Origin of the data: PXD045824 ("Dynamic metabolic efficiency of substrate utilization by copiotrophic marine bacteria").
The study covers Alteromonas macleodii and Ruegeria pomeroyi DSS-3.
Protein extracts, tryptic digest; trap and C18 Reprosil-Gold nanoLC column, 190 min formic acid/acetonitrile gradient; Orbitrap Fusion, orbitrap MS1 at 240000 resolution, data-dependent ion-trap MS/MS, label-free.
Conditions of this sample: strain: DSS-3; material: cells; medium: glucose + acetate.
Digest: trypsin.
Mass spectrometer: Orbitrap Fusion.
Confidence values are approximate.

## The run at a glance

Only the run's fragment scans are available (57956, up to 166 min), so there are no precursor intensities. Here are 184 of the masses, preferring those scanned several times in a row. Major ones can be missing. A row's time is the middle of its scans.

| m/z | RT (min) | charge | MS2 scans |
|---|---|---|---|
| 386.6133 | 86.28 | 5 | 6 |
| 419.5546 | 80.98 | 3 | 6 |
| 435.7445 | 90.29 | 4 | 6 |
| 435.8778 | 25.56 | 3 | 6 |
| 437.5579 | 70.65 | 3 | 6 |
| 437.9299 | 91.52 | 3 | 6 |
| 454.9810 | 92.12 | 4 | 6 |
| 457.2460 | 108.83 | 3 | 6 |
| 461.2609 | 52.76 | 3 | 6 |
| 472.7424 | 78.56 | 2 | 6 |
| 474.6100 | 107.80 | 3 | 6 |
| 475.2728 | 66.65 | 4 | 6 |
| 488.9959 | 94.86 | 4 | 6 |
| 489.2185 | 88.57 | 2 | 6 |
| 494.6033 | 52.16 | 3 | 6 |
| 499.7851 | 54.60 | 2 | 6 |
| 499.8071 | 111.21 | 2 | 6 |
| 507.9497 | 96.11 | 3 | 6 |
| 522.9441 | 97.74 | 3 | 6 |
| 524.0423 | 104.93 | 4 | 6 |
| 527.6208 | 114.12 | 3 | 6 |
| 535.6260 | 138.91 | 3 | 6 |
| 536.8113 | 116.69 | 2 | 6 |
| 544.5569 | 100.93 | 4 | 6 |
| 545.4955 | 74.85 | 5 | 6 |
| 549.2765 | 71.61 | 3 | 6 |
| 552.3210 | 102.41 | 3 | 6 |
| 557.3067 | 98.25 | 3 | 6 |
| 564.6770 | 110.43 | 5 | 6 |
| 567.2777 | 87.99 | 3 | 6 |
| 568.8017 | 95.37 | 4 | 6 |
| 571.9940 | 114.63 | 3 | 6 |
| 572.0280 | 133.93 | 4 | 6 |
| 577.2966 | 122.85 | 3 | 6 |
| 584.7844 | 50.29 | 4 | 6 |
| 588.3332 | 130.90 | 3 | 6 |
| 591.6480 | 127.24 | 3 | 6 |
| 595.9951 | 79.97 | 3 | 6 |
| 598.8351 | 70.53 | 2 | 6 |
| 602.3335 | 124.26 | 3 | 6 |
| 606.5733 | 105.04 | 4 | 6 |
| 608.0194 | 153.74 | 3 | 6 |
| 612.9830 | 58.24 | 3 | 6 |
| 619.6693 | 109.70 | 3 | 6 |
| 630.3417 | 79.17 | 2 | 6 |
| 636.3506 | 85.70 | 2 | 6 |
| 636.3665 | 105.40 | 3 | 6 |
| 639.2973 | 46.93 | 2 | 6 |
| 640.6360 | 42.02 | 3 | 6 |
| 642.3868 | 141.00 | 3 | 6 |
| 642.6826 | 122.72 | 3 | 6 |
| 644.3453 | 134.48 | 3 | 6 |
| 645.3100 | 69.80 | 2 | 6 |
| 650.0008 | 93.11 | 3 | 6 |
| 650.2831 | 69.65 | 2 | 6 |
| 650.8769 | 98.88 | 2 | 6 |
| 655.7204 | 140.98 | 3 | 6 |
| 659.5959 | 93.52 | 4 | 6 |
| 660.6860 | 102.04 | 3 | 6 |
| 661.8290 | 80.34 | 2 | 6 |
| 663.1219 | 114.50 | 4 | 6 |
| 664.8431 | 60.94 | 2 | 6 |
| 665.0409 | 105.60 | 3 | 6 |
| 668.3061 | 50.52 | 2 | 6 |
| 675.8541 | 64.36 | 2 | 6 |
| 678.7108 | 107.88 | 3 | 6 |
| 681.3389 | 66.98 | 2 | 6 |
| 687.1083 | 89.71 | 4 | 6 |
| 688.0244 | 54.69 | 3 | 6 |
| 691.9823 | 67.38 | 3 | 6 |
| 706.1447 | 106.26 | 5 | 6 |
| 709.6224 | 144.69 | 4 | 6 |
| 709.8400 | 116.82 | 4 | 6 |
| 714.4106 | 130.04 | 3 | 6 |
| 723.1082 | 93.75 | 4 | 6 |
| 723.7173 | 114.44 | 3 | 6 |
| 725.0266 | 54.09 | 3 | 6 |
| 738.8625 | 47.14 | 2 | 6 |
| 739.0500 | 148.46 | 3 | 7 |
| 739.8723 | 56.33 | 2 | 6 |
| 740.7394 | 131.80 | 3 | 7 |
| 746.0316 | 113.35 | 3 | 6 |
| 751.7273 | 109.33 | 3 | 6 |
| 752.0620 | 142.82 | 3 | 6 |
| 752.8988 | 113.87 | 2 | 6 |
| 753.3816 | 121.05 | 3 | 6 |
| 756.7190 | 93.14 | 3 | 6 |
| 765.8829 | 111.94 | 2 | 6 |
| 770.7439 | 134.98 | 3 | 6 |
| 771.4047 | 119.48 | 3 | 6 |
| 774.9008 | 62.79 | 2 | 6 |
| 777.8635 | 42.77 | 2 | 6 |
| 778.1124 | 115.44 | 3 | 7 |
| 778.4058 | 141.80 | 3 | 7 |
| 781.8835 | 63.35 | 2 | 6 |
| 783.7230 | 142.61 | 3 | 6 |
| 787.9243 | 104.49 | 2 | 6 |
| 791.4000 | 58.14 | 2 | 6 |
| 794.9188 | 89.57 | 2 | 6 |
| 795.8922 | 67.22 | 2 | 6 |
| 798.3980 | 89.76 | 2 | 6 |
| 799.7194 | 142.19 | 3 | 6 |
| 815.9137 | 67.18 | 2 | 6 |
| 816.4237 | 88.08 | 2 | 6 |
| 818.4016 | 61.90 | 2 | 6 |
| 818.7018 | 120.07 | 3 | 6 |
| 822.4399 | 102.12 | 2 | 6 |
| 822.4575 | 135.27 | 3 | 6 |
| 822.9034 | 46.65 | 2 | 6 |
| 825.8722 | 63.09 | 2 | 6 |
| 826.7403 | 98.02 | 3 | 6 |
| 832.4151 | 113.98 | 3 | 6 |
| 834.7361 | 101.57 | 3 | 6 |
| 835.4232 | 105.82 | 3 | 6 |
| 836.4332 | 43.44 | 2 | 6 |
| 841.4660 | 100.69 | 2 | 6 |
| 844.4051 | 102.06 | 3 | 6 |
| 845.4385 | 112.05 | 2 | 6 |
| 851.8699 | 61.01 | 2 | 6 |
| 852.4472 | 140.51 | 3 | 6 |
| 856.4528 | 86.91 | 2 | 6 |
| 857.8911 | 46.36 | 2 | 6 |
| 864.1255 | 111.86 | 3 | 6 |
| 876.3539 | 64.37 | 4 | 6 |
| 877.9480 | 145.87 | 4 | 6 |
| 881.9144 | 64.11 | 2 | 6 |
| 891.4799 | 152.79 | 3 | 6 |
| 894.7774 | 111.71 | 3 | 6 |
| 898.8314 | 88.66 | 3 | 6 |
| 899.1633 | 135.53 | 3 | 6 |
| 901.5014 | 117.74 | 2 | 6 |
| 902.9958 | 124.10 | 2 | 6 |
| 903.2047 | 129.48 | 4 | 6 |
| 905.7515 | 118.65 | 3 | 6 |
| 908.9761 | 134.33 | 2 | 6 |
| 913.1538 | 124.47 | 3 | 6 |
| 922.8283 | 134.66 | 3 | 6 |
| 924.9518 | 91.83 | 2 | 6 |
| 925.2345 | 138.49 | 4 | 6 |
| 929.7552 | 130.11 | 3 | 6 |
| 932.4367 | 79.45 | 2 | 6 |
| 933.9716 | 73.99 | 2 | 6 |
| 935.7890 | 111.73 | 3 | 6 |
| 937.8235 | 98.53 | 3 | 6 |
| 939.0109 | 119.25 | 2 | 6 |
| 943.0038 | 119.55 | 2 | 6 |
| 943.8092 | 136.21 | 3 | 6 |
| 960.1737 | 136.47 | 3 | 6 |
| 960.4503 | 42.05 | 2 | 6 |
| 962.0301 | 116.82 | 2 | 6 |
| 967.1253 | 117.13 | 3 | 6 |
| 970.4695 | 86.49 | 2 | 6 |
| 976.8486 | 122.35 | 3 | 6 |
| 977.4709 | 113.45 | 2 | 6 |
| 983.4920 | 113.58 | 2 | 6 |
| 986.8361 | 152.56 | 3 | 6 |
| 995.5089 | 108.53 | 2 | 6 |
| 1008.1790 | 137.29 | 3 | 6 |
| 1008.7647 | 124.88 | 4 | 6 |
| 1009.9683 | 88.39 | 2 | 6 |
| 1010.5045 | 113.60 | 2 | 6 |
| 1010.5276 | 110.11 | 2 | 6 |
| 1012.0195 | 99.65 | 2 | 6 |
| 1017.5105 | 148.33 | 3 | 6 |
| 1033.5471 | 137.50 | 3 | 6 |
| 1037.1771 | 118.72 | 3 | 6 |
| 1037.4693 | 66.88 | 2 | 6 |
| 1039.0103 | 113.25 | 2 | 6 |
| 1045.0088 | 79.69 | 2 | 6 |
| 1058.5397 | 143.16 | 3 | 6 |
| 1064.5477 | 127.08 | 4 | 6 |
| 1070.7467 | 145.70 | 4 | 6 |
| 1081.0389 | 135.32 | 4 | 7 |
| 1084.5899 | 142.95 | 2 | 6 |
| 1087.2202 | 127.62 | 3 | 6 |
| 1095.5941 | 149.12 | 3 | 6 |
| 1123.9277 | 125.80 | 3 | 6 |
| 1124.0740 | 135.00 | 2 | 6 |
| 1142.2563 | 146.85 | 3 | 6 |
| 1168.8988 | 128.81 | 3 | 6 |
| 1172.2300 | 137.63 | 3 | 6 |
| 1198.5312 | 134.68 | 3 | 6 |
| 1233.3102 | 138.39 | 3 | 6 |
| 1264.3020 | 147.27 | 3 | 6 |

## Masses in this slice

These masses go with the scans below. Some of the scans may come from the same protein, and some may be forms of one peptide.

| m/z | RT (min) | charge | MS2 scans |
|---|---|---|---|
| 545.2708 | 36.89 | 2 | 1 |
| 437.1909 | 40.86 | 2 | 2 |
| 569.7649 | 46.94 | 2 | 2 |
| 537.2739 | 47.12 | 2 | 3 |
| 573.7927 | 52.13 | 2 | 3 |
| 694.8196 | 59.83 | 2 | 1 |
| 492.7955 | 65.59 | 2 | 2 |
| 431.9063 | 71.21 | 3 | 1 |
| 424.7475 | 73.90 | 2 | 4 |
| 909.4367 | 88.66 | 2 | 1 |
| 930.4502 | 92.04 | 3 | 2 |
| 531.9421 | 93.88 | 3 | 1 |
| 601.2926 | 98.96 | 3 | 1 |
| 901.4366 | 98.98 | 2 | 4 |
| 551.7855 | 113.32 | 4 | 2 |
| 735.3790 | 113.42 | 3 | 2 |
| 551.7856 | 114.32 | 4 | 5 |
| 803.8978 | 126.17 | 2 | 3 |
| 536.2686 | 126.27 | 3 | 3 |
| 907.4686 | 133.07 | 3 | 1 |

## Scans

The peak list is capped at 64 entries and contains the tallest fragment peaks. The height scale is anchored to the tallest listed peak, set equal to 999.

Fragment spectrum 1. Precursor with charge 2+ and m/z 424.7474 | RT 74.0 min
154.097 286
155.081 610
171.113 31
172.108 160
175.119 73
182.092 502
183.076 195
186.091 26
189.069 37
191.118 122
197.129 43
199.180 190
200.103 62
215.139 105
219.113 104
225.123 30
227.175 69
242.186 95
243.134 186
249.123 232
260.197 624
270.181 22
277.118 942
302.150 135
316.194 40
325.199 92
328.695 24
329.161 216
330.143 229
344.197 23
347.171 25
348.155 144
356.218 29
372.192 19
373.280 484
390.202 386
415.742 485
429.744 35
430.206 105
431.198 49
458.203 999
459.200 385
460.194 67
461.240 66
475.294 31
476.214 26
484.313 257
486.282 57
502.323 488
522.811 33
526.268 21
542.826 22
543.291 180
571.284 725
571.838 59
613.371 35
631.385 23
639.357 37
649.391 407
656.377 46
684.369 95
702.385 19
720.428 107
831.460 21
Matched peaks:
| m/z | ion |
|---|---|
| 458.20 | b4-H2O+ |
| 277.12 | internal FE |
| 571.28 | b5-H2O+ |
| 260.20 | y2+ |
| 182.09 | b2-H2O+ |
| 502.32 | y4+ |
| 415.74 | parent-H2O++ |
| 373.28 | y3+ |
| 649.39 | y5+ |
| 390.20 | internal FEL |
| 484.31 | y4-H2O+ |
| 249.12 | internal FE-CO |
| 330.14 | b3-NH3+ |
| 329.16 | b3-H2O+ |
| 183.08 | b2-NH3+ |
| 199.18 | internal LI-CO |
| 243.13 | internal EL |
| 172.11 | a2+ |
| 348.16 | internal AFE |
| 191.12 | internal AF-CO |
| 720.43 | y6+ |
| 215.14 | internal EL-CO |
| 219.11 | internal AF |
| 242.19 | y2-H2O+ |
| 684.37 | b6-H2O+ |
| 325.20 | y5++ |
| 227.18 | internal LI |
| 461.24 | internal AFEL |
| 200.10 | b2+ |
| 316.19 | y5-H2O++ |
| 225.12 | internal EL-H2O |
| 356.22 | internal ELI |
| 476.21 | b4+ |
| 347.17 | b3+ |
| 631.39 | y5-H2O+ |
| 372.19 | internal FEL-H2O |
| 702.39 | b6+ |
Interpretation: QAFELIK (99%)
Protein: Aromatic amino acid aminotransferase (tyrB, Q5LM44)

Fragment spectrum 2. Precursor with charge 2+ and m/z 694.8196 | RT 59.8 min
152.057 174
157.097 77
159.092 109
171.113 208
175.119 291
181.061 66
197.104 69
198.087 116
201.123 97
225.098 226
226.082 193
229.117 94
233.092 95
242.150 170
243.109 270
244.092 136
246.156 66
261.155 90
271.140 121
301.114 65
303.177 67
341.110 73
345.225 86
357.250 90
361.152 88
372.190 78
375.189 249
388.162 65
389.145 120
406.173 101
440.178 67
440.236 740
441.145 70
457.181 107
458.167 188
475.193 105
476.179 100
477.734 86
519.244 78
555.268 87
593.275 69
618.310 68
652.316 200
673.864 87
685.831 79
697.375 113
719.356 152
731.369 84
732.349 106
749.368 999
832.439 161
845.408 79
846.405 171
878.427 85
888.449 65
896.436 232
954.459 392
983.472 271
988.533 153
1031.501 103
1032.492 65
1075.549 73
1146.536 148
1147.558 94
Matched peaks:
| m/z | ion |
|---|---|
| 749.37 | y7+ |
| 440.24 | y4+ |
| 175.12 | y1+ |
| 983.47 | y9+ |
| 243.11 | b2+ |
| 375.19 | y7++ |
| 896.44 | y8+ |
| 225.10 | b2-H2O+ |
| 652.32 | y6+ |
| 226.08 | b2-NH3+ |
| 1146.54 | y10+ |
| 389.15 | b3-NH3+ |
| 732.35 | y7-NH3+ |
| 475.19 | b4-H2O+ |
| 406.17 | b3+ |
| 476.18 | b4-NH3+ |
| 555.27 | y5+ |
| 878.43 | y8-H2O+ |
| 303.18 | y3+ |
| 246.16 | y2+ |
| 388.16 | b3-H2O+ |
Interpretation: QNYSFPPDHGAR (99%)
Protein: Aromatic amino acid aminotransferase (tyrB, Q5LM44)

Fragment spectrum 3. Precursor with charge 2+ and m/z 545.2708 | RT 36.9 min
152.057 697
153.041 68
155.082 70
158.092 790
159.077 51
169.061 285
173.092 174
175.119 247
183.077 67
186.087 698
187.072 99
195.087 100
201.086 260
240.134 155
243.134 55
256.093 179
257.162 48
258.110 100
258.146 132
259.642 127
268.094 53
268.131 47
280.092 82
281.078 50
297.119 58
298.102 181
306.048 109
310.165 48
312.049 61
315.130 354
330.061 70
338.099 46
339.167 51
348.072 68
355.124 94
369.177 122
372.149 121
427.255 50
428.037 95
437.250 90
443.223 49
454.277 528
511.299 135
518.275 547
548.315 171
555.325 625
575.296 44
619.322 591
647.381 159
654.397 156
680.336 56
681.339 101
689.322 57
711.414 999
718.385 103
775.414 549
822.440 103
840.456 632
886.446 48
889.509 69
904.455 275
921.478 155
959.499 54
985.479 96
Matched peaks:
| m/z | ion |
|---|---|
| 711.41 | y7-CH4SO+ |
| 158.09 | a2+ |
| 186.09 | b2+ |
| 840.46 | y8-CH4SO+ |
| 555.33 | y5-CH4SO+ |
| 619.32 | y5+ |
| 775.41 | y7+ |
| 518.28 | y4+ |
| 454.28 | y4-CH4SO+ |
| 315.13 | b3+ |
| 169.06 | b2-NH3+ |
| 904.46 | y8+ |
| 175.12 | y1+ |
| 298.10 | b3-NH3+ |
| 654.40 | y6-CH4SO+ |
| 240.13 | internal GVT-H2O |
| 258.15 | internal GVT |
| 372.15 | b4+ |
| 718.39 | y6+ |
| 258.11 | internal AEG |
| 355.12 | b4-NH3+ |
| 297.12 | b3-H2O+ |
| 310.17 | y5++ |
| 886.45 | y8-H2O+ |
Interpretation: NAEGVTPVM(ox)R (99%)
Protein: Aromatic amino acid aminotransferase (tyrB, Q5LM44)

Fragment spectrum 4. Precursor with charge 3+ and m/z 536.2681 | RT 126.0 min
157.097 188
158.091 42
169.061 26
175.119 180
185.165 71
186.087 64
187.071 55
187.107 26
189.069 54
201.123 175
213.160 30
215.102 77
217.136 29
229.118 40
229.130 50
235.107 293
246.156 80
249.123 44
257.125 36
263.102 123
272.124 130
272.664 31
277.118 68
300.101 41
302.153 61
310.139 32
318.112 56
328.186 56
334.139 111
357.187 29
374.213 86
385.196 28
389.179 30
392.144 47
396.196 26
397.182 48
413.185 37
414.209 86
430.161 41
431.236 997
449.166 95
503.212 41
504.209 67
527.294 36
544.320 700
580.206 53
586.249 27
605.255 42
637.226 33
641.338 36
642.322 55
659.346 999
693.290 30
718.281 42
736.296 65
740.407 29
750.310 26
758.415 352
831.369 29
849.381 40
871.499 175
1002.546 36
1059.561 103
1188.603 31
Matched peaks:
| m/z | ion |
|---|---|
| 659.35 | y6+ |
| 431.24 | y4+ |
| 544.32 | y5+ |
| 758.42 | y7+ |
| 235.11 | internal DF-CO |
| 157.10 | b2+ |
| 175.12 | y1+ |
| 871.50 | y8+ |
| 201.12 | internal DL-CO |
| 272.12 | b3+ |
| 263.10 | internal DF |
| 334.14 | internal FEG |
| 1059.56 | y10+ |
| 449.17 | internal DFEG |
| 374.21 | y3+ |
| 414.21 | y4-NH3+ |
| 246.16 | y2+ |
| 215.10 | internal VD |
| 185.17 | internal LV-CO |
| 277.12 | internal FE |
| 736.30 | b7+ |
| 186.09 | internal GQ |
| 302.15 | internal GML |
| 328.19 | internal LVD |
| 318.11 | internal EGM |
| 642.32 | y6-NH3+ |
| 187.07 | internal EG |
| 189.07 | internal GM |
| 229.13 | y2-NH3+ |
| 392.14 | internal DFE |
| 249.12 | internal FE-CO |
| 718.28 | b7-H2O+ |
| 158.09 | y1-NH3+ |
| 605.26 | b6+ |
| 300.10 | internal EGM-H2O |
| 229.12 | internal DL |
| 849.38 | b8+ |
| 257.13 | internal GQA |
| 641.34 | y6-H2O+ |
| 527.29 | y5-NH3+ |
| 1002.55 | y9+ |
| 272.66 | y5++ |
| 1188.60 | y11+ |
| 213.16 | internal LV |
| 831.37 | b8-H2O+ |
| 740.41 | y7-H2O+ |
| 357.19 | y3-NH3+ |
| 169.06 | internal EG-H2O |
| 187.11 | internal VD-CO |
Interpretation: GVDFEGMLVDLGQAR (99%)
Protein: Aromatic amino acid aminotransferase (tyrB, Q5LM44)

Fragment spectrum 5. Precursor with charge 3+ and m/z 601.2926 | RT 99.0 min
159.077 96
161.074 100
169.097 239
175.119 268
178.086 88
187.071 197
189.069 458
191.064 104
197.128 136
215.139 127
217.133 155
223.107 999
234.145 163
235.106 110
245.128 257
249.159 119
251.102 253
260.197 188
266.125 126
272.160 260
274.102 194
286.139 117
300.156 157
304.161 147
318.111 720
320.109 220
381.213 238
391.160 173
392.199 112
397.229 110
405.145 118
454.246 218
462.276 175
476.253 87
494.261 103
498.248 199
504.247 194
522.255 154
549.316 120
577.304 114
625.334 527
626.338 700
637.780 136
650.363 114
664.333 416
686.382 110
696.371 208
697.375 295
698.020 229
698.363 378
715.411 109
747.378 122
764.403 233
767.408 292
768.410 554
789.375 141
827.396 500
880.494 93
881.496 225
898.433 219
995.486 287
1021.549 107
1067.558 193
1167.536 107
Matched peaks:
| m/z | ion |
|---|---|
| 223.11 | a2+ |
| 318.11 | internal DAM |
| 827.40 | y7+ |
| 664.33 | y6+ |
| 995.49 | y9+ |
| 272.16 | internal TGL |
| 251.10 | b2+ |
| 898.43 | y8+ |
| 498.25 | y9++ |
| 504.25 | b5-H2O+ |
| 274.10 | internal SDA |
| 260.20 | y2+ |
| 462.28 | y4+ |
| 391.16 | b4-H2O+ |
| 522.26 | b5+ |
| 789.38 | b8-H2O+ |
| 405.15 | internal SDAM |
| 286.14 | internal IGD |
| 577.30 | y5+ |
| 1167.54 | y11+ |
| 494.26 | a5+ |
Interpretation: SYTGLIGDPAYSDAMIK (99%)
Protein: Aromatic amino acid aminotransferase (tyrB, Q5LM44)

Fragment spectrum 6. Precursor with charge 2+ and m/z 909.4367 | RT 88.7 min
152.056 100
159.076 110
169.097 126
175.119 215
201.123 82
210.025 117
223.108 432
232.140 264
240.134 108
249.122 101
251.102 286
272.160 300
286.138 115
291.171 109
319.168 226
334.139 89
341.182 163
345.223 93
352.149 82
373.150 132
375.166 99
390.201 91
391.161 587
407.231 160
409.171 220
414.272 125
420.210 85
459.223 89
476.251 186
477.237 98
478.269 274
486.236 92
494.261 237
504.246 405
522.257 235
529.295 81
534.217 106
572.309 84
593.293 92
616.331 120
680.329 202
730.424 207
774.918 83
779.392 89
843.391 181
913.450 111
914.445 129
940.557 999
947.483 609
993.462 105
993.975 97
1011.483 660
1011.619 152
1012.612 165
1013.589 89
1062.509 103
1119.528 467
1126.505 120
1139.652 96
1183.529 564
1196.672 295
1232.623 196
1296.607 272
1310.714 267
Compared with scan 5, this peptide measures about 16.00 Da heavier. The peaks in common include scan 5's b2+ and b5+. Moved by the same mass: that scan's y4+ to 478.27, y5+ to 593.29, y6+ to 680.33, y7+ to 843.39, y9+ to 1011.48.
Matched peaks:
| m/z | ion |
|---|---|
| 1011.48 | y9+ |
| 947.48 | y9-CH4SO+ |
| 391.16 | b4-H2O+ |
| 1183.53 | y11+ |
| 1119.53 | y11-CH4SO+ |
| 223.11 | a2+ |
| 504.25 | b5-H2O+ |
| 272.16 | internal TGL |
| 251.10 | b2+ |
| 478.27 | y4+ |
| 1296.61 | y12+ |
| 494.26 | a5+ |
| 522.26 | b5+ |
| 409.17 | b4+ |
| 680.33 | y6+ |
| 843.39 | y7+ |
| 407.23 | y3+ |
| 414.27 | y4-CH4SO+ |
| 1126.51 | y10+ |
| 616.33 | y6-CH4SO+ |
| 286.14 | internal IGD |
| 534.22 | internal PAYSD |
| 993.46 | y9-H2O+ |
| 1062.51 | y10-CH4SO+ |
| 593.29 | y5+ |
| 390.20 | y3-NH3+ |
| 779.39 | y7-CH4SO+ |
| 334.14 | b3-H2O+ |
| 352.15 | b3+ |
| 529.30 | y5-CH4SO+ |
Interpretation: SYTGLIGDPAYSDAM(ox)IK (99%)
Protein: Aromatic amino acid aminotransferase (tyrB, Q5LM44)
Probably mixed in: FTGSLNGQAPISGQLIGR, charge 2, m/z 908.49; its peaks: y1+ 175.12, y2+ 232.14, b2+ 249.12, y3+ 345.22, y7+ 730.42, y9+ 940.56, y11+ 1139.65, y12+ 1196.67, y13+ 1310.71

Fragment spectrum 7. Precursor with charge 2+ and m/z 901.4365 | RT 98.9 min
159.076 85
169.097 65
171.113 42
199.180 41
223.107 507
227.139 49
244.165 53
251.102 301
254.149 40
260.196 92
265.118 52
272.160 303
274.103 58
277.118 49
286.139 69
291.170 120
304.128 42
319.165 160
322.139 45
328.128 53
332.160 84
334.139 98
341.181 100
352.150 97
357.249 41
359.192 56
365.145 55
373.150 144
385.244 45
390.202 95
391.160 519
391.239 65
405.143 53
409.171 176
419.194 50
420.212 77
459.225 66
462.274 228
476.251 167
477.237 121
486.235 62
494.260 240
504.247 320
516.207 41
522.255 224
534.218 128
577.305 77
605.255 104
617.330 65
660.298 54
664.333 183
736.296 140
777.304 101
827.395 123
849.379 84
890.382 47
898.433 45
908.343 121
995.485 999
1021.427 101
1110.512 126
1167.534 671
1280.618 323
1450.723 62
Same neutral mass as scan 5, in a different charge state and at about the same time. The peaks in common include scan 5's y2+, y4+, y5+, y6+, y7+, y8+, y9+ and y11+.
Matched peaks:
| m/z | ion |
|---|---|
| 995.49 | y9+ |
| 1167.53 | y11+ |
| 391.16 | b4-H2O+ |
| 223.11 | a2+ |
| 1280.62 | y12+ |
| 504.25 | b5-H2O+ |
| 272.16 | internal TGL |
| 251.10 | b2+ |
| 494.26 | a5+ |
| 462.27 | y4+ |
| 522.26 | b5+ |
| 664.33 | y6+ |
| 409.17 | b4+ |
| 534.22 | internal PAYSD |
| 1110.51 | y10+ |
| 827.40 | y7+ |
| 605.26 | internal PAYSDA |
| 334.14 | b3-H2O+ |
| 352.15 | b3+ |
| 260.20 | y2+ |
| 159.08 | internal TG |
| 332.16 | internal PAY |
| 577.31 | y5+ |
| 286.14 | internal IGD |
| 391.24 | y3+ |
| 169.10 | internal PA |
| 617.33 | b6-H2O+ |
| 1450.72 | y14+ |
| 274.10 | internal SDA |
| 405.14 | internal SDAM |
| 265.12 | internal YT |
| 419.19 | internal PAYS |
| 385.24 | internal TGLI |
| 322.14 | internal YTG |
| 898.43 | y8+ |
| 304.13 | internal YTG-H2O |
| 171.11 | internal GL |
| 254.15 | internal TGL-H2O |
Interpretation: SYTGLIGDPAYSDAMIK (99%)
Protein: Aromatic amino acid aminotransferase (tyrB, Q5LM44)

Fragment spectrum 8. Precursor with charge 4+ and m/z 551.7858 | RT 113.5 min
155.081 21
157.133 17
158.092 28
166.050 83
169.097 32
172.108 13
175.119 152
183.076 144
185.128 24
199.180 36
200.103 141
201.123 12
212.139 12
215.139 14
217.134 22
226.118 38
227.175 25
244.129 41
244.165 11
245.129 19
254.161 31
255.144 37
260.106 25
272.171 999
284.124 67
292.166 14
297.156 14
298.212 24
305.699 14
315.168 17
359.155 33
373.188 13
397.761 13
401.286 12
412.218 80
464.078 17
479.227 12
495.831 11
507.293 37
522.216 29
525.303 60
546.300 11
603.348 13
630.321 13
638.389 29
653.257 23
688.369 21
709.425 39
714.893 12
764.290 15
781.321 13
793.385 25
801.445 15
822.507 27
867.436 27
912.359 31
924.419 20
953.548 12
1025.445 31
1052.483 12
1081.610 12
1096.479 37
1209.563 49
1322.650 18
Matched peaks:
| m/z | ion |
|---|---|
| 272.17 | y2+ |
| 175.12 | y1+ |
| 183.08 | b2-NH3+ |
| 200.10 | b2+ |
| 412.22 | internal PADK |
| 284.12 | internal PAD |
| 525.30 | internal PADKI |
| 244.13 | internal DK |
| 226.12 | internal QP |
| 255.14 | y2-NH3+ |
| 199.18 | internal IL-CO |
| 359.16 | internal KDD |
| 169.10 | internal PA |
| 254.16 | y2-H2O+ |
| 522.22 | internal YKDD |
| 638.39 | internal PADKIL |
| 158.09 | y1-NH3+ |
| 260.11 | internal MQ |
| 227.18 | internal IL |
| 793.39 | y6+ |
| 298.21 | internal ILA |
| 185.13 | internal LA |
| 924.42 | y7+ |
| 157.13 | internal LA-CO |
| 315.17 | internal ADK |
| 297.16 | b3+ |
| 292.17 | internal YK |
| 373.19 | internal LMQ |
| 172.11 | a2+ |
| 630.32 | y5+ |
| 1052.48 | y8+ |
Interpretation: AQPADKILALMQMYKDDPR (90%)
Protein: Aromatic amino acid aminotransferase (tyrB, Q5LM44)

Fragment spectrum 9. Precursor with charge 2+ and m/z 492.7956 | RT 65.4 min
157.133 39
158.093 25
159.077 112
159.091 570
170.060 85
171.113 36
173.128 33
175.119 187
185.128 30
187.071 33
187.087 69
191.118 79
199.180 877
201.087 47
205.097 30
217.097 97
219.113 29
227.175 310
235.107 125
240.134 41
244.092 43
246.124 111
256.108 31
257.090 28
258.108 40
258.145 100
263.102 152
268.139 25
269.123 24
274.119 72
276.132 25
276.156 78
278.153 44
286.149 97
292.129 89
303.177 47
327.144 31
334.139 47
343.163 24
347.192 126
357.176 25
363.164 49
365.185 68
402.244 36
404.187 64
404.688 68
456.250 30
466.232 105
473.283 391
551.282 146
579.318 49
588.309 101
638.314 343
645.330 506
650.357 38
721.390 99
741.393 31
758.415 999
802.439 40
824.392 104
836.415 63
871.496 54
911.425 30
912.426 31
Matched peaks:
| m/z | ion |
|---|---|
| 758.42 | y7+ |
| 199.18 | a2+ |
| 645.33 | y6+ |
| 473.28 | y4+ |
| 227.18 | b2+ |
| 175.12 | y1+ |
| 588.31 | y5+ |
| 286.15 | y2-NH3+ |
| 871.50 | y8+ |
| 303.18 | y2+ |
| 244.09 | internal GDA |
| 402.24 | y3+ |
| 171.11 | internal LG |
| 187.07 | internal DA |
| 741.39 | y7-NH3+ |
| 158.09 | y1-NH3+ |
| 357.18 | internal LGDA |
| 343.16 | internal GDAV |
Interpretation: LILGDAVQR (99%)
Protein: Aromatic amino acid aminotransferase (tyrB, Q5LM44)
Probably mixed in: ASWSGFAEK, charge 2, m/z 491.74; its peaks: b2+ 159.08, y2+ 276.16, y3+ 347.19, y5+ 551.28, y6+ 638.31, y7+ 824.39, y8+ 911.43

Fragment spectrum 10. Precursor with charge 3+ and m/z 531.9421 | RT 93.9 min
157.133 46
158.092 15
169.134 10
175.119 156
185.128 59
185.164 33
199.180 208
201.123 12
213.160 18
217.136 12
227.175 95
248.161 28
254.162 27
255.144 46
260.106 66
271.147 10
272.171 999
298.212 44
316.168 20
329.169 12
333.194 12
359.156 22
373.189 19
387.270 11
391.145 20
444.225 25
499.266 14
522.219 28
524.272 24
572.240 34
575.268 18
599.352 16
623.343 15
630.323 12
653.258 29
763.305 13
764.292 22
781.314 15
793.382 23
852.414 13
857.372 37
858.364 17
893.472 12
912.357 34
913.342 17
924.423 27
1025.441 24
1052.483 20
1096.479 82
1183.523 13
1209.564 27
Compared with scan 8, the neutral mass is about 610.31 Da lighter. Recurring here: scan 8's y1+, y2+, y5+, y6+, y7+ and y8+.
Matched peaks:
| m/z | ion |
|---|---|
| 272.17 | y2+ |
| 199.18 | a2+ |
| 175.12 | y1+ |
| 227.18 | b2+ |
| 260.11 | internal MQ |
| 185.13 | internal LA |
| 157.13 | internal LA-CO |
| 255.14 | y2-NH3+ |
| 298.21 | b3+ |
| 522.22 | internal YKDD |
| 254.16 | y2-H2O+ |
| 924.42 | y7+ |
| 444.23 | internal ALMQ |
| 793.38 | y6+ |
| 359.16 | internal KDD |
| 316.17 | internal ALM |
| 391.15 | internal MQM |
| 1052.48 | y8+ |
| 373.19 | internal LMQ |
| 158.09 | y1-NH3+ |
| 1183.52 | y9+ |
| 630.32 | y5+ |
Interpretation: ILALMQMYKDDPR (99%)
Protein: Aromatic amino acid aminotransferase (tyrB, Q5LM44)

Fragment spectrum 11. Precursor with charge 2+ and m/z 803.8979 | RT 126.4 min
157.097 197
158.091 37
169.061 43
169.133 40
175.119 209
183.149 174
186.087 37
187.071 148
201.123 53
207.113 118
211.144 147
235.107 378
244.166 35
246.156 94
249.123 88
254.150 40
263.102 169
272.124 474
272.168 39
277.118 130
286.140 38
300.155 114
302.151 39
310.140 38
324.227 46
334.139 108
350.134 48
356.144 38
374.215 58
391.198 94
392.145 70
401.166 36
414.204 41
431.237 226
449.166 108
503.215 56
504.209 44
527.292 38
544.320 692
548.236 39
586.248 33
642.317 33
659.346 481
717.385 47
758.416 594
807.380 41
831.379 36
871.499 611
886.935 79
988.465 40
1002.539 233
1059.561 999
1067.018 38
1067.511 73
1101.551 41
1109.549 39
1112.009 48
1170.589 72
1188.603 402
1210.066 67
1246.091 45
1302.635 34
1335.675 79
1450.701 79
Same neutral mass as scan 4, at another charge and at about the same time. Shared peaks include that scan's y4+, y5+, y6+, y7+, y8+, y9+, y10+ and y11+.
Matched peaks:
| m/z | ion |
|---|---|
| 1059.56 | y10+ |
| 544.32 | y5+ |
| 871.50 | y8+ |
| 758.42 | y7+ |
| 659.35 | y6+ |
| 272.12 | b3+ |
| 1188.60 | y11+ |
| 235.11 | internal DF-CO |
| 1002.54 | y9+ |
| 431.24 | y4+ |
| 175.12 | y1+ |
| 157.10 | b2+ |
| 263.10 | internal DF |
| 187.07 | internal EG |
| 277.12 | internal FE |
| 334.14 | internal FEG |
| 449.17 | internal DFEG |
| 246.16 | y2+ |
| 249.12 | internal FE-CO |
| 1450.70 | y13+ |
| 1335.68 | y12+ |
| 1170.59 | y11-H2O+ |
| 392.15 | internal DFE |
| 374.22 | y3+ |
| 169.06 | internal EG-H2O |
| 302.15 | internal GML |
| 548.24 | b5+ |
| 527.29 | y5-NH3+ |
| 286.14 | internal DLG |
| 186.09 | internal GQ |
| 158.09 | y1-NH3+ |
| 642.32 | y6-NH3+ |
Interpretation: GVDFEGMLVDLGQAR (99%)
Protein: Aromatic amino acid aminotransferase (tyrB, Q5LM44)

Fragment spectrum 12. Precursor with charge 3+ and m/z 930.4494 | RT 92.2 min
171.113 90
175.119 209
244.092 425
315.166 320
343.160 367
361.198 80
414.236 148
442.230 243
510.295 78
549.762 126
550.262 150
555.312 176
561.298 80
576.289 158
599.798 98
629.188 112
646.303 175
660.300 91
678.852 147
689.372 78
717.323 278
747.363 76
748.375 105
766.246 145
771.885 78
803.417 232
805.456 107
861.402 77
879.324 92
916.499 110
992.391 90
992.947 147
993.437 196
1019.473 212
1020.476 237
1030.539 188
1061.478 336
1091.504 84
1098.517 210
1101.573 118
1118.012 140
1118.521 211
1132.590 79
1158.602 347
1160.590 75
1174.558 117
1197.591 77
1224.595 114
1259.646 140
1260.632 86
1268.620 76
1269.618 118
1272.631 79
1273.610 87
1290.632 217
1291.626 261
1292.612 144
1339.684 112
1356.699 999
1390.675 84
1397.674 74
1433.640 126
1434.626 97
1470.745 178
Matched peaks:
| m/z | ion |
|---|---|
| 1356.70 | y12+ |
| 244.09 | b3+ |
| 343.16 | b4+ |
| 1158.60 | y10+ |
| 1061.48 | y18++ |
| 315.17 | a4+ |
| 717.32 | b13++ |
| 442.23 | b5+ |
| 803.42 | y6+ |
| 1118.52 | y19++ iso1 |
| 1098.52 | b21-H2O++ |
| 175.12 | y1+ |
| 1030.54 | y8+ |
| 1470.75 | y13+ |
| 555.31 | b6+ |
| 576.29 | y4+ |
| 414.24 | a5+ |
| 992.95 | y17++ |
| 678.85 | y12++ |
| 1259.65 | y11+ |
| 1118.01 | y19++ |
| 1433.64 | b13+ |
| 1101.57 | y9+ |
| 1174.56 | y20++ |
| 1339.68 | y12-NH3+ |
| 916.50 | y7+ |
| 805.46 | b8+ |
| 660.30 | b12++ |
| 361.20 | y2+ |
| 689.37 | y5+ |
Interpretation: AGDVVLLHGC(cam)C(cam)HNPTGANLNLSQWR (99%)
Protein: Aromatic amino acid aminotransferase (tyrB, Q5LM44)
Probably mixed in: AASRPVNDSAEVAQVGTISANGESEIGR, charge 3, m/z 929.12; its peaks: y5+ 561.30, y7+ 747.36, y8+ 861.40, y10+ 1019.47, b12+ 1197.59, b13+ 1268.62, y13+ 1290.63

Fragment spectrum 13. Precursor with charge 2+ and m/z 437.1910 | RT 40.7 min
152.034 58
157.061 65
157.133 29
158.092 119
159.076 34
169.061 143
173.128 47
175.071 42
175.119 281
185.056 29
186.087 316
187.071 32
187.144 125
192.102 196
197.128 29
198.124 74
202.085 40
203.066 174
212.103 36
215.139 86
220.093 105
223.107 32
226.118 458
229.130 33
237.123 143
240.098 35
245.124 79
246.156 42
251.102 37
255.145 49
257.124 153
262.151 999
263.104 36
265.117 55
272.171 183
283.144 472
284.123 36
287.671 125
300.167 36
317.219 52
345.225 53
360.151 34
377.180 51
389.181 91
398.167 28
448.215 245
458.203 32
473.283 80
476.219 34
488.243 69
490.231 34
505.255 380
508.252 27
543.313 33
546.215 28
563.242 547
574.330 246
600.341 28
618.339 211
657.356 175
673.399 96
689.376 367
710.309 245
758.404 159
Matched peaks:
| m/z | ion |
|---|---|
| 262.15 | y2+ |
| 563.24 | y5+ |
| 283.14 | a2+ |
| 175.12 | y1+ |
| 448.22 | y4+ |
| 710.31 | y6+ |
| 158.09 | y1-NH3+ |
| 245.12 | y2-NH3+ |
| 377.18 | y3+ |
| 360.15 | y3-NH3+ |
| 546.22 | y5-NH3+ |
| 398.17 | a3+ |
Interpretation: YFDADSR (99%)
Protein: Aromatic amino acid aminotransferase (tyrB, Q5LM44)

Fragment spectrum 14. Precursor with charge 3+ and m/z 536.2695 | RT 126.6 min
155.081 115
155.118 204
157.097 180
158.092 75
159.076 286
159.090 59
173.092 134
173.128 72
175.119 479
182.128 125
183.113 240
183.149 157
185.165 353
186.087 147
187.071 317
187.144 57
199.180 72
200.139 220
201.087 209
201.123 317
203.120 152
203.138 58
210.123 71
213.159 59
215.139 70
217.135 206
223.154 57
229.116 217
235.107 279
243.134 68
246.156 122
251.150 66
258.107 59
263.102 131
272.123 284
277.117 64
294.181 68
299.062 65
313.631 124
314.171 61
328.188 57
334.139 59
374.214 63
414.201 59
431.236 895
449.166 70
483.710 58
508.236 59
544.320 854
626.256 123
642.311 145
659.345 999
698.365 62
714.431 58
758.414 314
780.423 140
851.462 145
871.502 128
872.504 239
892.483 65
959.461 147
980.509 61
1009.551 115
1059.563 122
Same precursor as scan 4. Recurring here: that scan's y2+, y3+, y4+, y5+, y6+, y7+, y8+ and y10+.
Matched peaks:
| m/z | ion |
|---|---|
| 659.35 | y6+ |
| 431.24 | y4+ |
| 544.32 | y5+ |
| 175.12 | y1+ |
| 185.17 | internal LV-CO |
| 758.41 | y7+ |
| 272.12 | b3+ |
| 235.11 | internal DF-CO |
| 157.10 | b2+ |
| 186.09 | internal GQ |
| 263.10 | internal DF |
| 871.50 | y8+ |
| 246.16 | y2+ |
| 1059.56 | y10+ |
| 158.09 | y1-NH3+ |
| 449.17 | internal DFEG |
| 277.12 | internal FE |
| 374.21 | y3+ |
| 414.20 | internal DLGQ |
| 213.16 | internal LV |
| 334.14 | internal FEG |
| 328.19 | internal LVD |
Interpretation: GVDFEGMLVDLGQAR (99%)
Protein: Aromatic amino acid aminotransferase (tyrB, Q5LM44)
Probably mixed in: DAAEAATEAGFSVDKK, charge 3, m/z 537.26; its peaks: b2+ 187.07, b3+ 258.11, y7+ 780.42, y8+ 851.46, y9+ 980.51

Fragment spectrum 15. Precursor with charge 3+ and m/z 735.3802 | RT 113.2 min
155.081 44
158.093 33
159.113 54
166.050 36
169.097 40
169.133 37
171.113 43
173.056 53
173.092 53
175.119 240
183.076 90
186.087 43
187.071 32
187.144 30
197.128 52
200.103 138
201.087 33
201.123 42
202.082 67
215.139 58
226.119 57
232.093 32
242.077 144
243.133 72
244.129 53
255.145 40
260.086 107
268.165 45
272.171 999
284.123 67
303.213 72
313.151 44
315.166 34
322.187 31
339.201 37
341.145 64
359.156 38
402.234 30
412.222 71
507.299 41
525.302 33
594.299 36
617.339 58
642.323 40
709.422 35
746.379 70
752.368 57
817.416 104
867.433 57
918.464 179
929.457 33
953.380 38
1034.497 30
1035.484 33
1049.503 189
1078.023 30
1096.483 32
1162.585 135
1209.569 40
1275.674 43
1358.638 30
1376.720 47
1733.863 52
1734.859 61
The same neutral mass as scan 8, at another charge and at about the same time. The peaks in common include that scan's b2+, y1+ and y2+.
Matched peaks:
| m/z | ion |
|---|---|
| 272.17 | y2+ |
| 175.12 | y1+ |
| 200.10 | b2+ |
| 183.08 | b2-NH3+ |
| 412.22 | internal PADK |
| 284.12 | internal PAD |
| 255.15 | y2-NH3+ |
| 359.16 | internal KDD |
| 594.30 | b6-NH3+ |
| 315.17 | internal ADK |
| 525.30 | internal PADKI |
| 158.09 | y1-NH3+ |
Interpretation: AQPADKILALMQMYKDDPR (60%)
Protein: Aromatic amino acid aminotransferase (tyrB, Q5LM44), if the peptide is right

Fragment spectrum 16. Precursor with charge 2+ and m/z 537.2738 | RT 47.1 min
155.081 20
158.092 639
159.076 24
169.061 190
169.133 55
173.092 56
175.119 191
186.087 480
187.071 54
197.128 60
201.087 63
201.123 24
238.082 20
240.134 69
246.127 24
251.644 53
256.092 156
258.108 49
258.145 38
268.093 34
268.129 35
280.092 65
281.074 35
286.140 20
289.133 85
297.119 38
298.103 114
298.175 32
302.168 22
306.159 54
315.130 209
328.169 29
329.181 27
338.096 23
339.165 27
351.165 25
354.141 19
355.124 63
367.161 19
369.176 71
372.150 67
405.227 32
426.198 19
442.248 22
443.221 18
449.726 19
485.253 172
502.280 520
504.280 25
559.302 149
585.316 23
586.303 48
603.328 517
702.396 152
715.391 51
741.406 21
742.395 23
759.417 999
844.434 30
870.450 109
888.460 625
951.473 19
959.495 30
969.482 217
Relative to scan 3, this peptide measures about 15.99 Da lighter. Recurring here: that scan's b2+, b3+, b4+ and y1+. Shifted by that mass, divided by the ion's charge: that scan's y4+ to 502.28, y5+ to 603.33, y5++ to 302.17, y6+ to 702.40, y7+ to 759.42.
Matched peaks:
| m/z | ion |
|---|---|
| 759.42 | y7+ |
| 158.09 | a2+ |
| 888.46 | y8+ |
| 502.28 | y4+ |
| 603.33 | y5+ |
| 186.09 | b2+ |
| 315.13 | b3+ |
| 175.12 | y1+ |
| 169.06 | b2-NH3+ |
| 485.25 | y4-NH3+ |
| 702.40 | y6+ |
| 298.10 | b3-NH3+ |
| 870.45 | y8-H2O+ |
| 289.13 | y2-NH3+ |
| 240.13 | internal GVT-H2O |
| 372.15 | b4+ |
| 201.09 | internal AE |
| 355.12 | b4-NH3+ |
| 197.13 | internal PV |
| 173.09 | internal AE-CO |
| 169.13 | internal PV-CO |
| 187.07 | internal EG |
| 306.16 | y2+ |
| 258.11 | internal AEG |
| 586.30 | y5-NH3+ |
| 297.12 | b3-H2O+ |
| 258.15 | internal GVT |
| 268.13 | internal EGV-H2O |
| 405.23 | y3+ |
| 298.18 | internal VTP |
| 959.50 | y9+ |
| 328.17 | internal PVM |
| 201.12 | internal VT |
| 159.08 | internal EG-CO |
| 742.40 | y7-NH3+ |
| 585.32 | y5-H2O+ |
| 302.17 | y5++ |
| 741.41 | y7-H2O+ |
| 286.14 | internal EGV |
| 354.14 | b4-H2O+ |
Interpretation: NAEGVTPVMR (99%)
Protein: Aromatic amino acid aminotransferase (tyrB, Q5LM44)

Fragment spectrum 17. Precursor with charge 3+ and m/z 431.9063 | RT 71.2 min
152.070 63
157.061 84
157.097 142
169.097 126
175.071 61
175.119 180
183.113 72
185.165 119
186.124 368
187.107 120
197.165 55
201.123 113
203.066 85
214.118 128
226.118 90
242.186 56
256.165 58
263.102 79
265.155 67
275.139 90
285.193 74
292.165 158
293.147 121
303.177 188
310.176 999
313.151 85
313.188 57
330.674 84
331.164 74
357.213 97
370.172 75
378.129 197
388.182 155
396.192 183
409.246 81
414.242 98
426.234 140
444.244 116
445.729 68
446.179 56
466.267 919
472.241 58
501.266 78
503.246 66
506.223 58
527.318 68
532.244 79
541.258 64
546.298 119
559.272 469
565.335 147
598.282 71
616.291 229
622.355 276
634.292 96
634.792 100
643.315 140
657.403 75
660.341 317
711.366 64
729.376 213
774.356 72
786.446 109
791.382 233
Matched peaks:
| m/z | ion |
|---|---|
| 310.18 | y2+ |
| 466.27 | y4+ |
| 559.27 | b5+ |
| 622.36 | y6+ |
| 729.38 | b7+ |
| 292.17 | y2-H2O+ |
| 565.34 | y5+ |
| 157.10 | internal GV |
| 426.23 | parent-NH3+++ |
| 214.12 | internal GVG |
| 293.15 | y2-NH3+ |
| 444.24 | b4+ |
| 357.21 | internal DKI |
| 313.15 | b3-H2O+ |
| 203.07 | b2+ |
| 409.25 | y3+ |
| 331.16 | b3+ |
| 711.37 | b7-H2O+ |
| 541.26 | b5-H2O+ |
| 175.07 | a2+ |
| 256.17 | internal VGV |
| 472.24 | internal DKID |
| 313.19 | internal GVGV |
| 242.19 | internal KI |
Interpretation: SDKIDLGVGVYK (99%)
Protein: Aromatic amino acid aminotransferase (tyrB, Q5LM44)

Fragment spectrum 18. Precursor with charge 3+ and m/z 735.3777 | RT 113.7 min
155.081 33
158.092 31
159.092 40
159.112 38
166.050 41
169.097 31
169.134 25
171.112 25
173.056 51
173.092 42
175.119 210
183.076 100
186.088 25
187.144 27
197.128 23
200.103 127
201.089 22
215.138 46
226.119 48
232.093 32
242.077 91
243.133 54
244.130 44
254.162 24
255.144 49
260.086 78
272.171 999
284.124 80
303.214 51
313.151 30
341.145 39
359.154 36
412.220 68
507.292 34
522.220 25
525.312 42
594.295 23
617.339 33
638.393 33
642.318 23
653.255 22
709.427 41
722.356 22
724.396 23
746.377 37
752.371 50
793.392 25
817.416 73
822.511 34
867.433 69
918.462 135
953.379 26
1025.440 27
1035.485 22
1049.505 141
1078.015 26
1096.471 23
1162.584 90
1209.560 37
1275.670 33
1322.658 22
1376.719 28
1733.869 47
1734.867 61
The same neutral mass as scan 8, in a different charge state and at about the same time. The peaks in common include scan 8's b2+, y1+ and y2+.
Matched peaks:
| m/z | ion |
|---|---|
| 272.17 | y2+ |
| 175.12 | y1+ |
| 200.10 | b2+ |
| 183.08 | b2-NH3+ |
| 284.12 | internal PAD |
| 412.22 | internal PADK |
| 255.14 | y2-NH3+ |
| 359.15 | internal KDD |
| 158.09 | y1-NH3+ |
| 522.22 | internal YKDD |
| 254.16 | y2-H2O+ |
| 724.40 | b7+ |
Interpretation: AQPADKILALMQMYKDDPR (90%)
Protein: Aromatic amino acid aminotransferase (tyrB, Q5LM44)

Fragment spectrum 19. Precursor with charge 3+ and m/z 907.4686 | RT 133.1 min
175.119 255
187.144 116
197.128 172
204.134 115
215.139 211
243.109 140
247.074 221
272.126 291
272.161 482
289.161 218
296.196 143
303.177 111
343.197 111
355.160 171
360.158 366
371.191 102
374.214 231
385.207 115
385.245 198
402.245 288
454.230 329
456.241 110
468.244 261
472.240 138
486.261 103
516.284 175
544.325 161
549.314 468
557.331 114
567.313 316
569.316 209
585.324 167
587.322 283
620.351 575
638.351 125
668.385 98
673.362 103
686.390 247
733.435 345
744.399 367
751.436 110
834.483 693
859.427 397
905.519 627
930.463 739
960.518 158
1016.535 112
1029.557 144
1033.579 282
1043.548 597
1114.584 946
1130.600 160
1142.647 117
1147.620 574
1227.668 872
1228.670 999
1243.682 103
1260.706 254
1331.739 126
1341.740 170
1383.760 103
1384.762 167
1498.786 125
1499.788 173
Matched peaks:
| m/z | ion |
|---|---|
| 834.48 | y7+ |
| 905.52 | y8+ |
| 620.35 | y5+ |
| 1147.62 | y10+ |
| 272.16 | b3+ |
| 549.31 | y4+ |
| 733.44 | y6+ |
| 402.25 | y3+ |
| 587.32 | b6+ |
| 1033.58 | y9+ |
| 175.12 | y1+ |
| 1260.71 | y11+ |
| 686.39 | b7+ |
| 289.16 | y2+ |
| 569.32 | b6-H2O+ |
| 385.25 | b4+ |
| 516.28 | b5+ |
| 1130.60 | y10-NH3+ |
| 1331.74 | y12+ |
| 1243.68 | y11-NH3+ |
| 668.39 | b7-H2O+ |
Interpretation: TGLLMAVSQDSGQTALNQATLAFLNR (99%)
Protein: Aromatic amino acid aminotransferase (tyrB, Q5LM44)
Probably mixed in: ITVDGVIALADAEAVAAGR, charge 2, m/z 906.50; its peaks: b2+ 215.14, y3+ 303.18, y4+ 374.21, b6+ 585.32, y7+ 673.36, y8+ 744.40, y9+ 859.43, y10+ 930.46, y11+ 1043.55, y12+ 1114.58, y13+ 1227.67, y15+ 1383.76, y16+ 1498.79

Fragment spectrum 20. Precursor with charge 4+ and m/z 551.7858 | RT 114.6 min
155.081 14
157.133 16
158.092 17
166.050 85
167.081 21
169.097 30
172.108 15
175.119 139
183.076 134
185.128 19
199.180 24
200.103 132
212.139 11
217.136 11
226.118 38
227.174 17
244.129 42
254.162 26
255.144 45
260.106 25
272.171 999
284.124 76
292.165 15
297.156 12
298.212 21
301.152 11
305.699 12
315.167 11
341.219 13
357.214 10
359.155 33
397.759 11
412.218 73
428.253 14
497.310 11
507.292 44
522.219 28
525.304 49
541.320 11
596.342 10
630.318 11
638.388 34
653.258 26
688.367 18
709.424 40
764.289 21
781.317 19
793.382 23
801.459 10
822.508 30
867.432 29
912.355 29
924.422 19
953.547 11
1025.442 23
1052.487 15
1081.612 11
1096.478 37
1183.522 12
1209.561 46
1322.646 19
Same precursor as scan 8. The peaks in common include scan 8's b2+, b3+, y1+, y2+, y5+, y6+, y7+ and y8+.
Matched peaks:
| m/z | ion |
|---|---|
| 272.17 | y2+ |
| 175.12 | y1+ |
| 183.08 | b2-NH3+ |
| 200.10 | b2+ |
| 284.12 | internal PAD |
| 412.22 | internal PADK |
| 525.30 | internal PADKI |
| 255.14 | y2-NH3+ |
| 244.13 | internal DK |
| 226.12 | internal QP |
| 638.39 | internal PADKIL |
| 359.16 | internal KDD |
| 169.10 | internal PA |
| 522.22 | internal YKDD |
| 254.16 | y2-H2O+ |
| 260.11 | internal MQ |
| 199.18 | internal IL-CO |
| 793.38 | y6+ |
| 298.21 | internal ILA |
| 185.13 | internal LA |
| 924.42 | y7+ |
| 227.17 | internal IL |
| 158.09 | y1-NH3+ |
| 157.13 | internal LA-CO |
| 172.11 | a2+ |
| 292.17 | internal YK |
| 1052.49 | y8+ |
| 428.25 | internal ADKI |
| 1183.52 | y9+ |
| 297.16 | b3+ |
| 315.17 | internal ADK |
| 630.32 | y5+ |
| 357.21 | internal DKI |
Interpretation: AQPADKILALMQMYKDDPR (99%)
Protein: Aromatic amino acid aminotransferase (tyrB, Q5LM44)

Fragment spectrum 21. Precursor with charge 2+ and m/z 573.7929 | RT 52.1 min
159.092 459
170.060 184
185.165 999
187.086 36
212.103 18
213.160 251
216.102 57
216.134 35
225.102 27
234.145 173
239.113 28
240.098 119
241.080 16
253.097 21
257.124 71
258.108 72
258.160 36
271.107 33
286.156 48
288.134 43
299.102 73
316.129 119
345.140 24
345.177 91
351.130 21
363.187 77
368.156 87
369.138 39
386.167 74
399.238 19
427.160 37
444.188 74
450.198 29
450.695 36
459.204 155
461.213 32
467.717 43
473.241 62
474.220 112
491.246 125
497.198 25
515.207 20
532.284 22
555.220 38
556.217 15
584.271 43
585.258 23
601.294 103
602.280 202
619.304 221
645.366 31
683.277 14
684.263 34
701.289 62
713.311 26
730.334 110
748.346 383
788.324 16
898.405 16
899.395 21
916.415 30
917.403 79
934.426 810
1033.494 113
Matched peaks:
| m/z | ion |
|---|---|
| 185.17 | a2+ |
| 934.43 | y7+ |
| 159.09 | imm W |
| 748.35 | y6+ |
| 213.16 | b2+ |
| 619.30 | y5+ |
| 602.28 | y5-NH3+ |
| 234.15 | y2+ |
| 459.20 | y7-NH3++ |
| 491.25 | y4+ |
| 316.13 | internal WE |
| 240.10 | internal EQ-H2O |
| 1033.49 | y8+ |
| 474.22 | y4-NH3+ |
| 730.33 | y6-H2O+ |
| 601.29 | y5-H2O+ |
| 345.18 | y3-H2O+ |
| 368.16 | internal EQQ-H2O |
| 917.40 | y7-NH3+ |
| 363.19 | y3+ |
| 444.19 | internal WEQ |
| 386.17 | internal EQQ |
| 258.11 | internal EQ |
| 257.12 | internal QQ |
| 286.16 | internal VW |
| 467.72 | y7++ |
| 288.13 | internal WE-CO |
| 258.16 | internal VW-CO |
| 216.13 | y2-H2O+ |
| 916.42 | y7-H2O+ |
| 345.14 | internal QES |
| 515.21 | internal EQQE |
| 399.24 | b3+ |
Interpretation: IVWEQQESK (99%)
Protein: Aromatic amino acid aminotransferase (tyrB, Q5LM44)

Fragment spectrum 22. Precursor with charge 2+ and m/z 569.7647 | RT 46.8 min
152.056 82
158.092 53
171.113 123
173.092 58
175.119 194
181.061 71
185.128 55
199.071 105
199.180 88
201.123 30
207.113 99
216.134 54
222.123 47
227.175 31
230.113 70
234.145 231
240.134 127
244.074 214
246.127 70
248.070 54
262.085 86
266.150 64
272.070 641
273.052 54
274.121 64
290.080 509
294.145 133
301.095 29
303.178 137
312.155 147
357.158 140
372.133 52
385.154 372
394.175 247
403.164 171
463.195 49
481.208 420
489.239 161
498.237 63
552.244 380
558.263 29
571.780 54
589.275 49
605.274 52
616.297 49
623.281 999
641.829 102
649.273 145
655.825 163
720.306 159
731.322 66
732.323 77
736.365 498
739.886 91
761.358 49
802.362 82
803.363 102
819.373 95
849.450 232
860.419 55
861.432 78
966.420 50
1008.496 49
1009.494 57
Matched peaks:
| m/z | ion |
|---|---|
| 623.28 | y6+ |
| 272.07 | b2-H2O+ |
| 290.08 | b2+ |
| 736.37 | y7+ |
| 481.21 | y4+ |
| 552.24 | y5+ |
| 385.15 | b3-H2O+ |
| 394.18 | y3+ |
| 849.45 | y8+ |
| 234.15 | y2+ |
| 403.16 | b3+ |
| 199.18 | internal LI-CO |
| 262.09 | a2+ |
| 230.11 | internal AAS |
| 246.13 | internal C(cam)L-CO |
| 274.12 | internal C(cam)L |
| 498.24 | b4-H2O+ |
| 185.13 | internal IA |
| 216.13 | y2-H2O+ |
| 248.07 | internal SC(cam) |
| 605.27 | y6-H2O+ |
| 463.20 | y4-H2O+ |
| 227.18 | internal LI |
Interpretation: EC(cam)LIAASC(cam)SK (99%)
Protein: Aromatic amino acid aminotransferase (tyrB, Q5LM44)

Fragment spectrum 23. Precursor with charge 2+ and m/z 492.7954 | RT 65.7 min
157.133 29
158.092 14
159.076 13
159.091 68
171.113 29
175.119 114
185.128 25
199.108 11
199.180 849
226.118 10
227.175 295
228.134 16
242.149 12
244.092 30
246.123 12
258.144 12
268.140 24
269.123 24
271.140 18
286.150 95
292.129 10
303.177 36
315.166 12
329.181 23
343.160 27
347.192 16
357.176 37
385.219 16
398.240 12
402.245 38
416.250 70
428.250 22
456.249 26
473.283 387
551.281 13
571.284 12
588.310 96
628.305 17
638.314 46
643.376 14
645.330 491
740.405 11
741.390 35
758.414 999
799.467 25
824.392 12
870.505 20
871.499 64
Same precursor as scan 9 and at about the same time. The peaks in common include scan 9's y1+, y2+, y3+, y4+, y5+, y6+, y7+ and y8+.
Matched peaks:
| m/z | ion |
|---|---|
| 758.41 | y7+ |
| 199.18 | a2+ |
| 645.33 | y6+ |
| 473.28 | y4+ |
| 227.18 | b2+ |
| 175.12 | y1+ |
| 588.31 | y5+ |
| 286.15 | y2-NH3+ |
| 871.50 | y8+ |
| 402.25 | y3+ |
| 357.18 | internal LGDA |
| 303.18 | y2+ |
| 741.39 | y7-NH3+ |
| 244.09 | internal GDA |
| 171.11 | internal LG |
| 343.16 | internal GDAV |
| 628.31 | y6-NH3+ |
| 385.22 | y3-NH3+ |
| 228.13 | internal VQ |
| 158.09 | y1-NH3+ |
| 571.28 | y5-NH3+ |
| 740.41 | y7-H2O+ |
Interpretation: LILGDAVQR (99%)
Protein: Aromatic amino acid aminotransferase (tyrB, Q5LM44)
Probably mixed in: IAGVNIPTAK, charge 2, m/z 492.30; its peaks: b2+ 185.13, b3+ 242.15, y4+ 416.25, y6+ 643.38, y8+ 799.47, y9+ 870.51

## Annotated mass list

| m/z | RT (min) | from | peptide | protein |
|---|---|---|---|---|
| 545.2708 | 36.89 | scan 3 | NAEGVTPVM(ox)R | tyrB |
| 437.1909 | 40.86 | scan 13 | YFDADSR | tyrB |
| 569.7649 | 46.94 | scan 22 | EC(cam)LIAASC(cam)SK | tyrB |
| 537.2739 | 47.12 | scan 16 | NAEGVTPVMR | tyrB |
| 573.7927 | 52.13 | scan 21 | IVWEQQESK | tyrB |
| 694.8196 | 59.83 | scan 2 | QNYSFPPDHGAR | tyrB |
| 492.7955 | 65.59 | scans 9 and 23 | LILGDAVQR | tyrB |
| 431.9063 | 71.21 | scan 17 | SDKIDLGVGVYK | tyrB |
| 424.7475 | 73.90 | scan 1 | QAFELIK | tyrB |
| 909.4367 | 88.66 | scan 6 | SYTGLIGDPAYSDAM(ox)IK | tyrB |
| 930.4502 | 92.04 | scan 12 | AGDVVLLHGC(cam)C(cam)HNPTGANLNLSQWR | tyrB |
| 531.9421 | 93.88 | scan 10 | ILALMQMYKDDPR | tyrB |
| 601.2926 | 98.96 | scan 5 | SYTGLIGDPAYSDAMIK | tyrB |
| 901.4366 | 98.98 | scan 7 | SYTGLIGDPAYSDAMIK | tyrB |
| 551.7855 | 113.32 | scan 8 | AQPADKILALMQMYKDDPR | tyrB |
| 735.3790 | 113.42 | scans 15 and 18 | AQPADKILALMQMYKDDPR | tyrB |
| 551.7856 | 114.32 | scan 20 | AQPADKILALMQMYKDDPR | tyrB |
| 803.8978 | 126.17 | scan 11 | GVDFEGMLVDLGQAR | tyrB |
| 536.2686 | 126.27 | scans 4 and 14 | GVDFEGMLVDLGQAR | tyrB |
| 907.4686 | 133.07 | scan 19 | TGLLMAVSQDSGQTALNQATLAFLNR | tyrB |

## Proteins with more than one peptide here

- Scans 1, 2, 3, 4, 5, 6, 7, 8, 9, 10, 11, 12, 13, 14, 16, 17, 18, 19, 20, 21, 22 and 23: 14 peptides of Aromatic amino acid aminotransferase (tyrB, Q5LM44). These scans cover residues 7-47, 55-89, 106-112, 146-192, 234-243 and 252-289 of its 394 residues. Scan 15 may belong here too.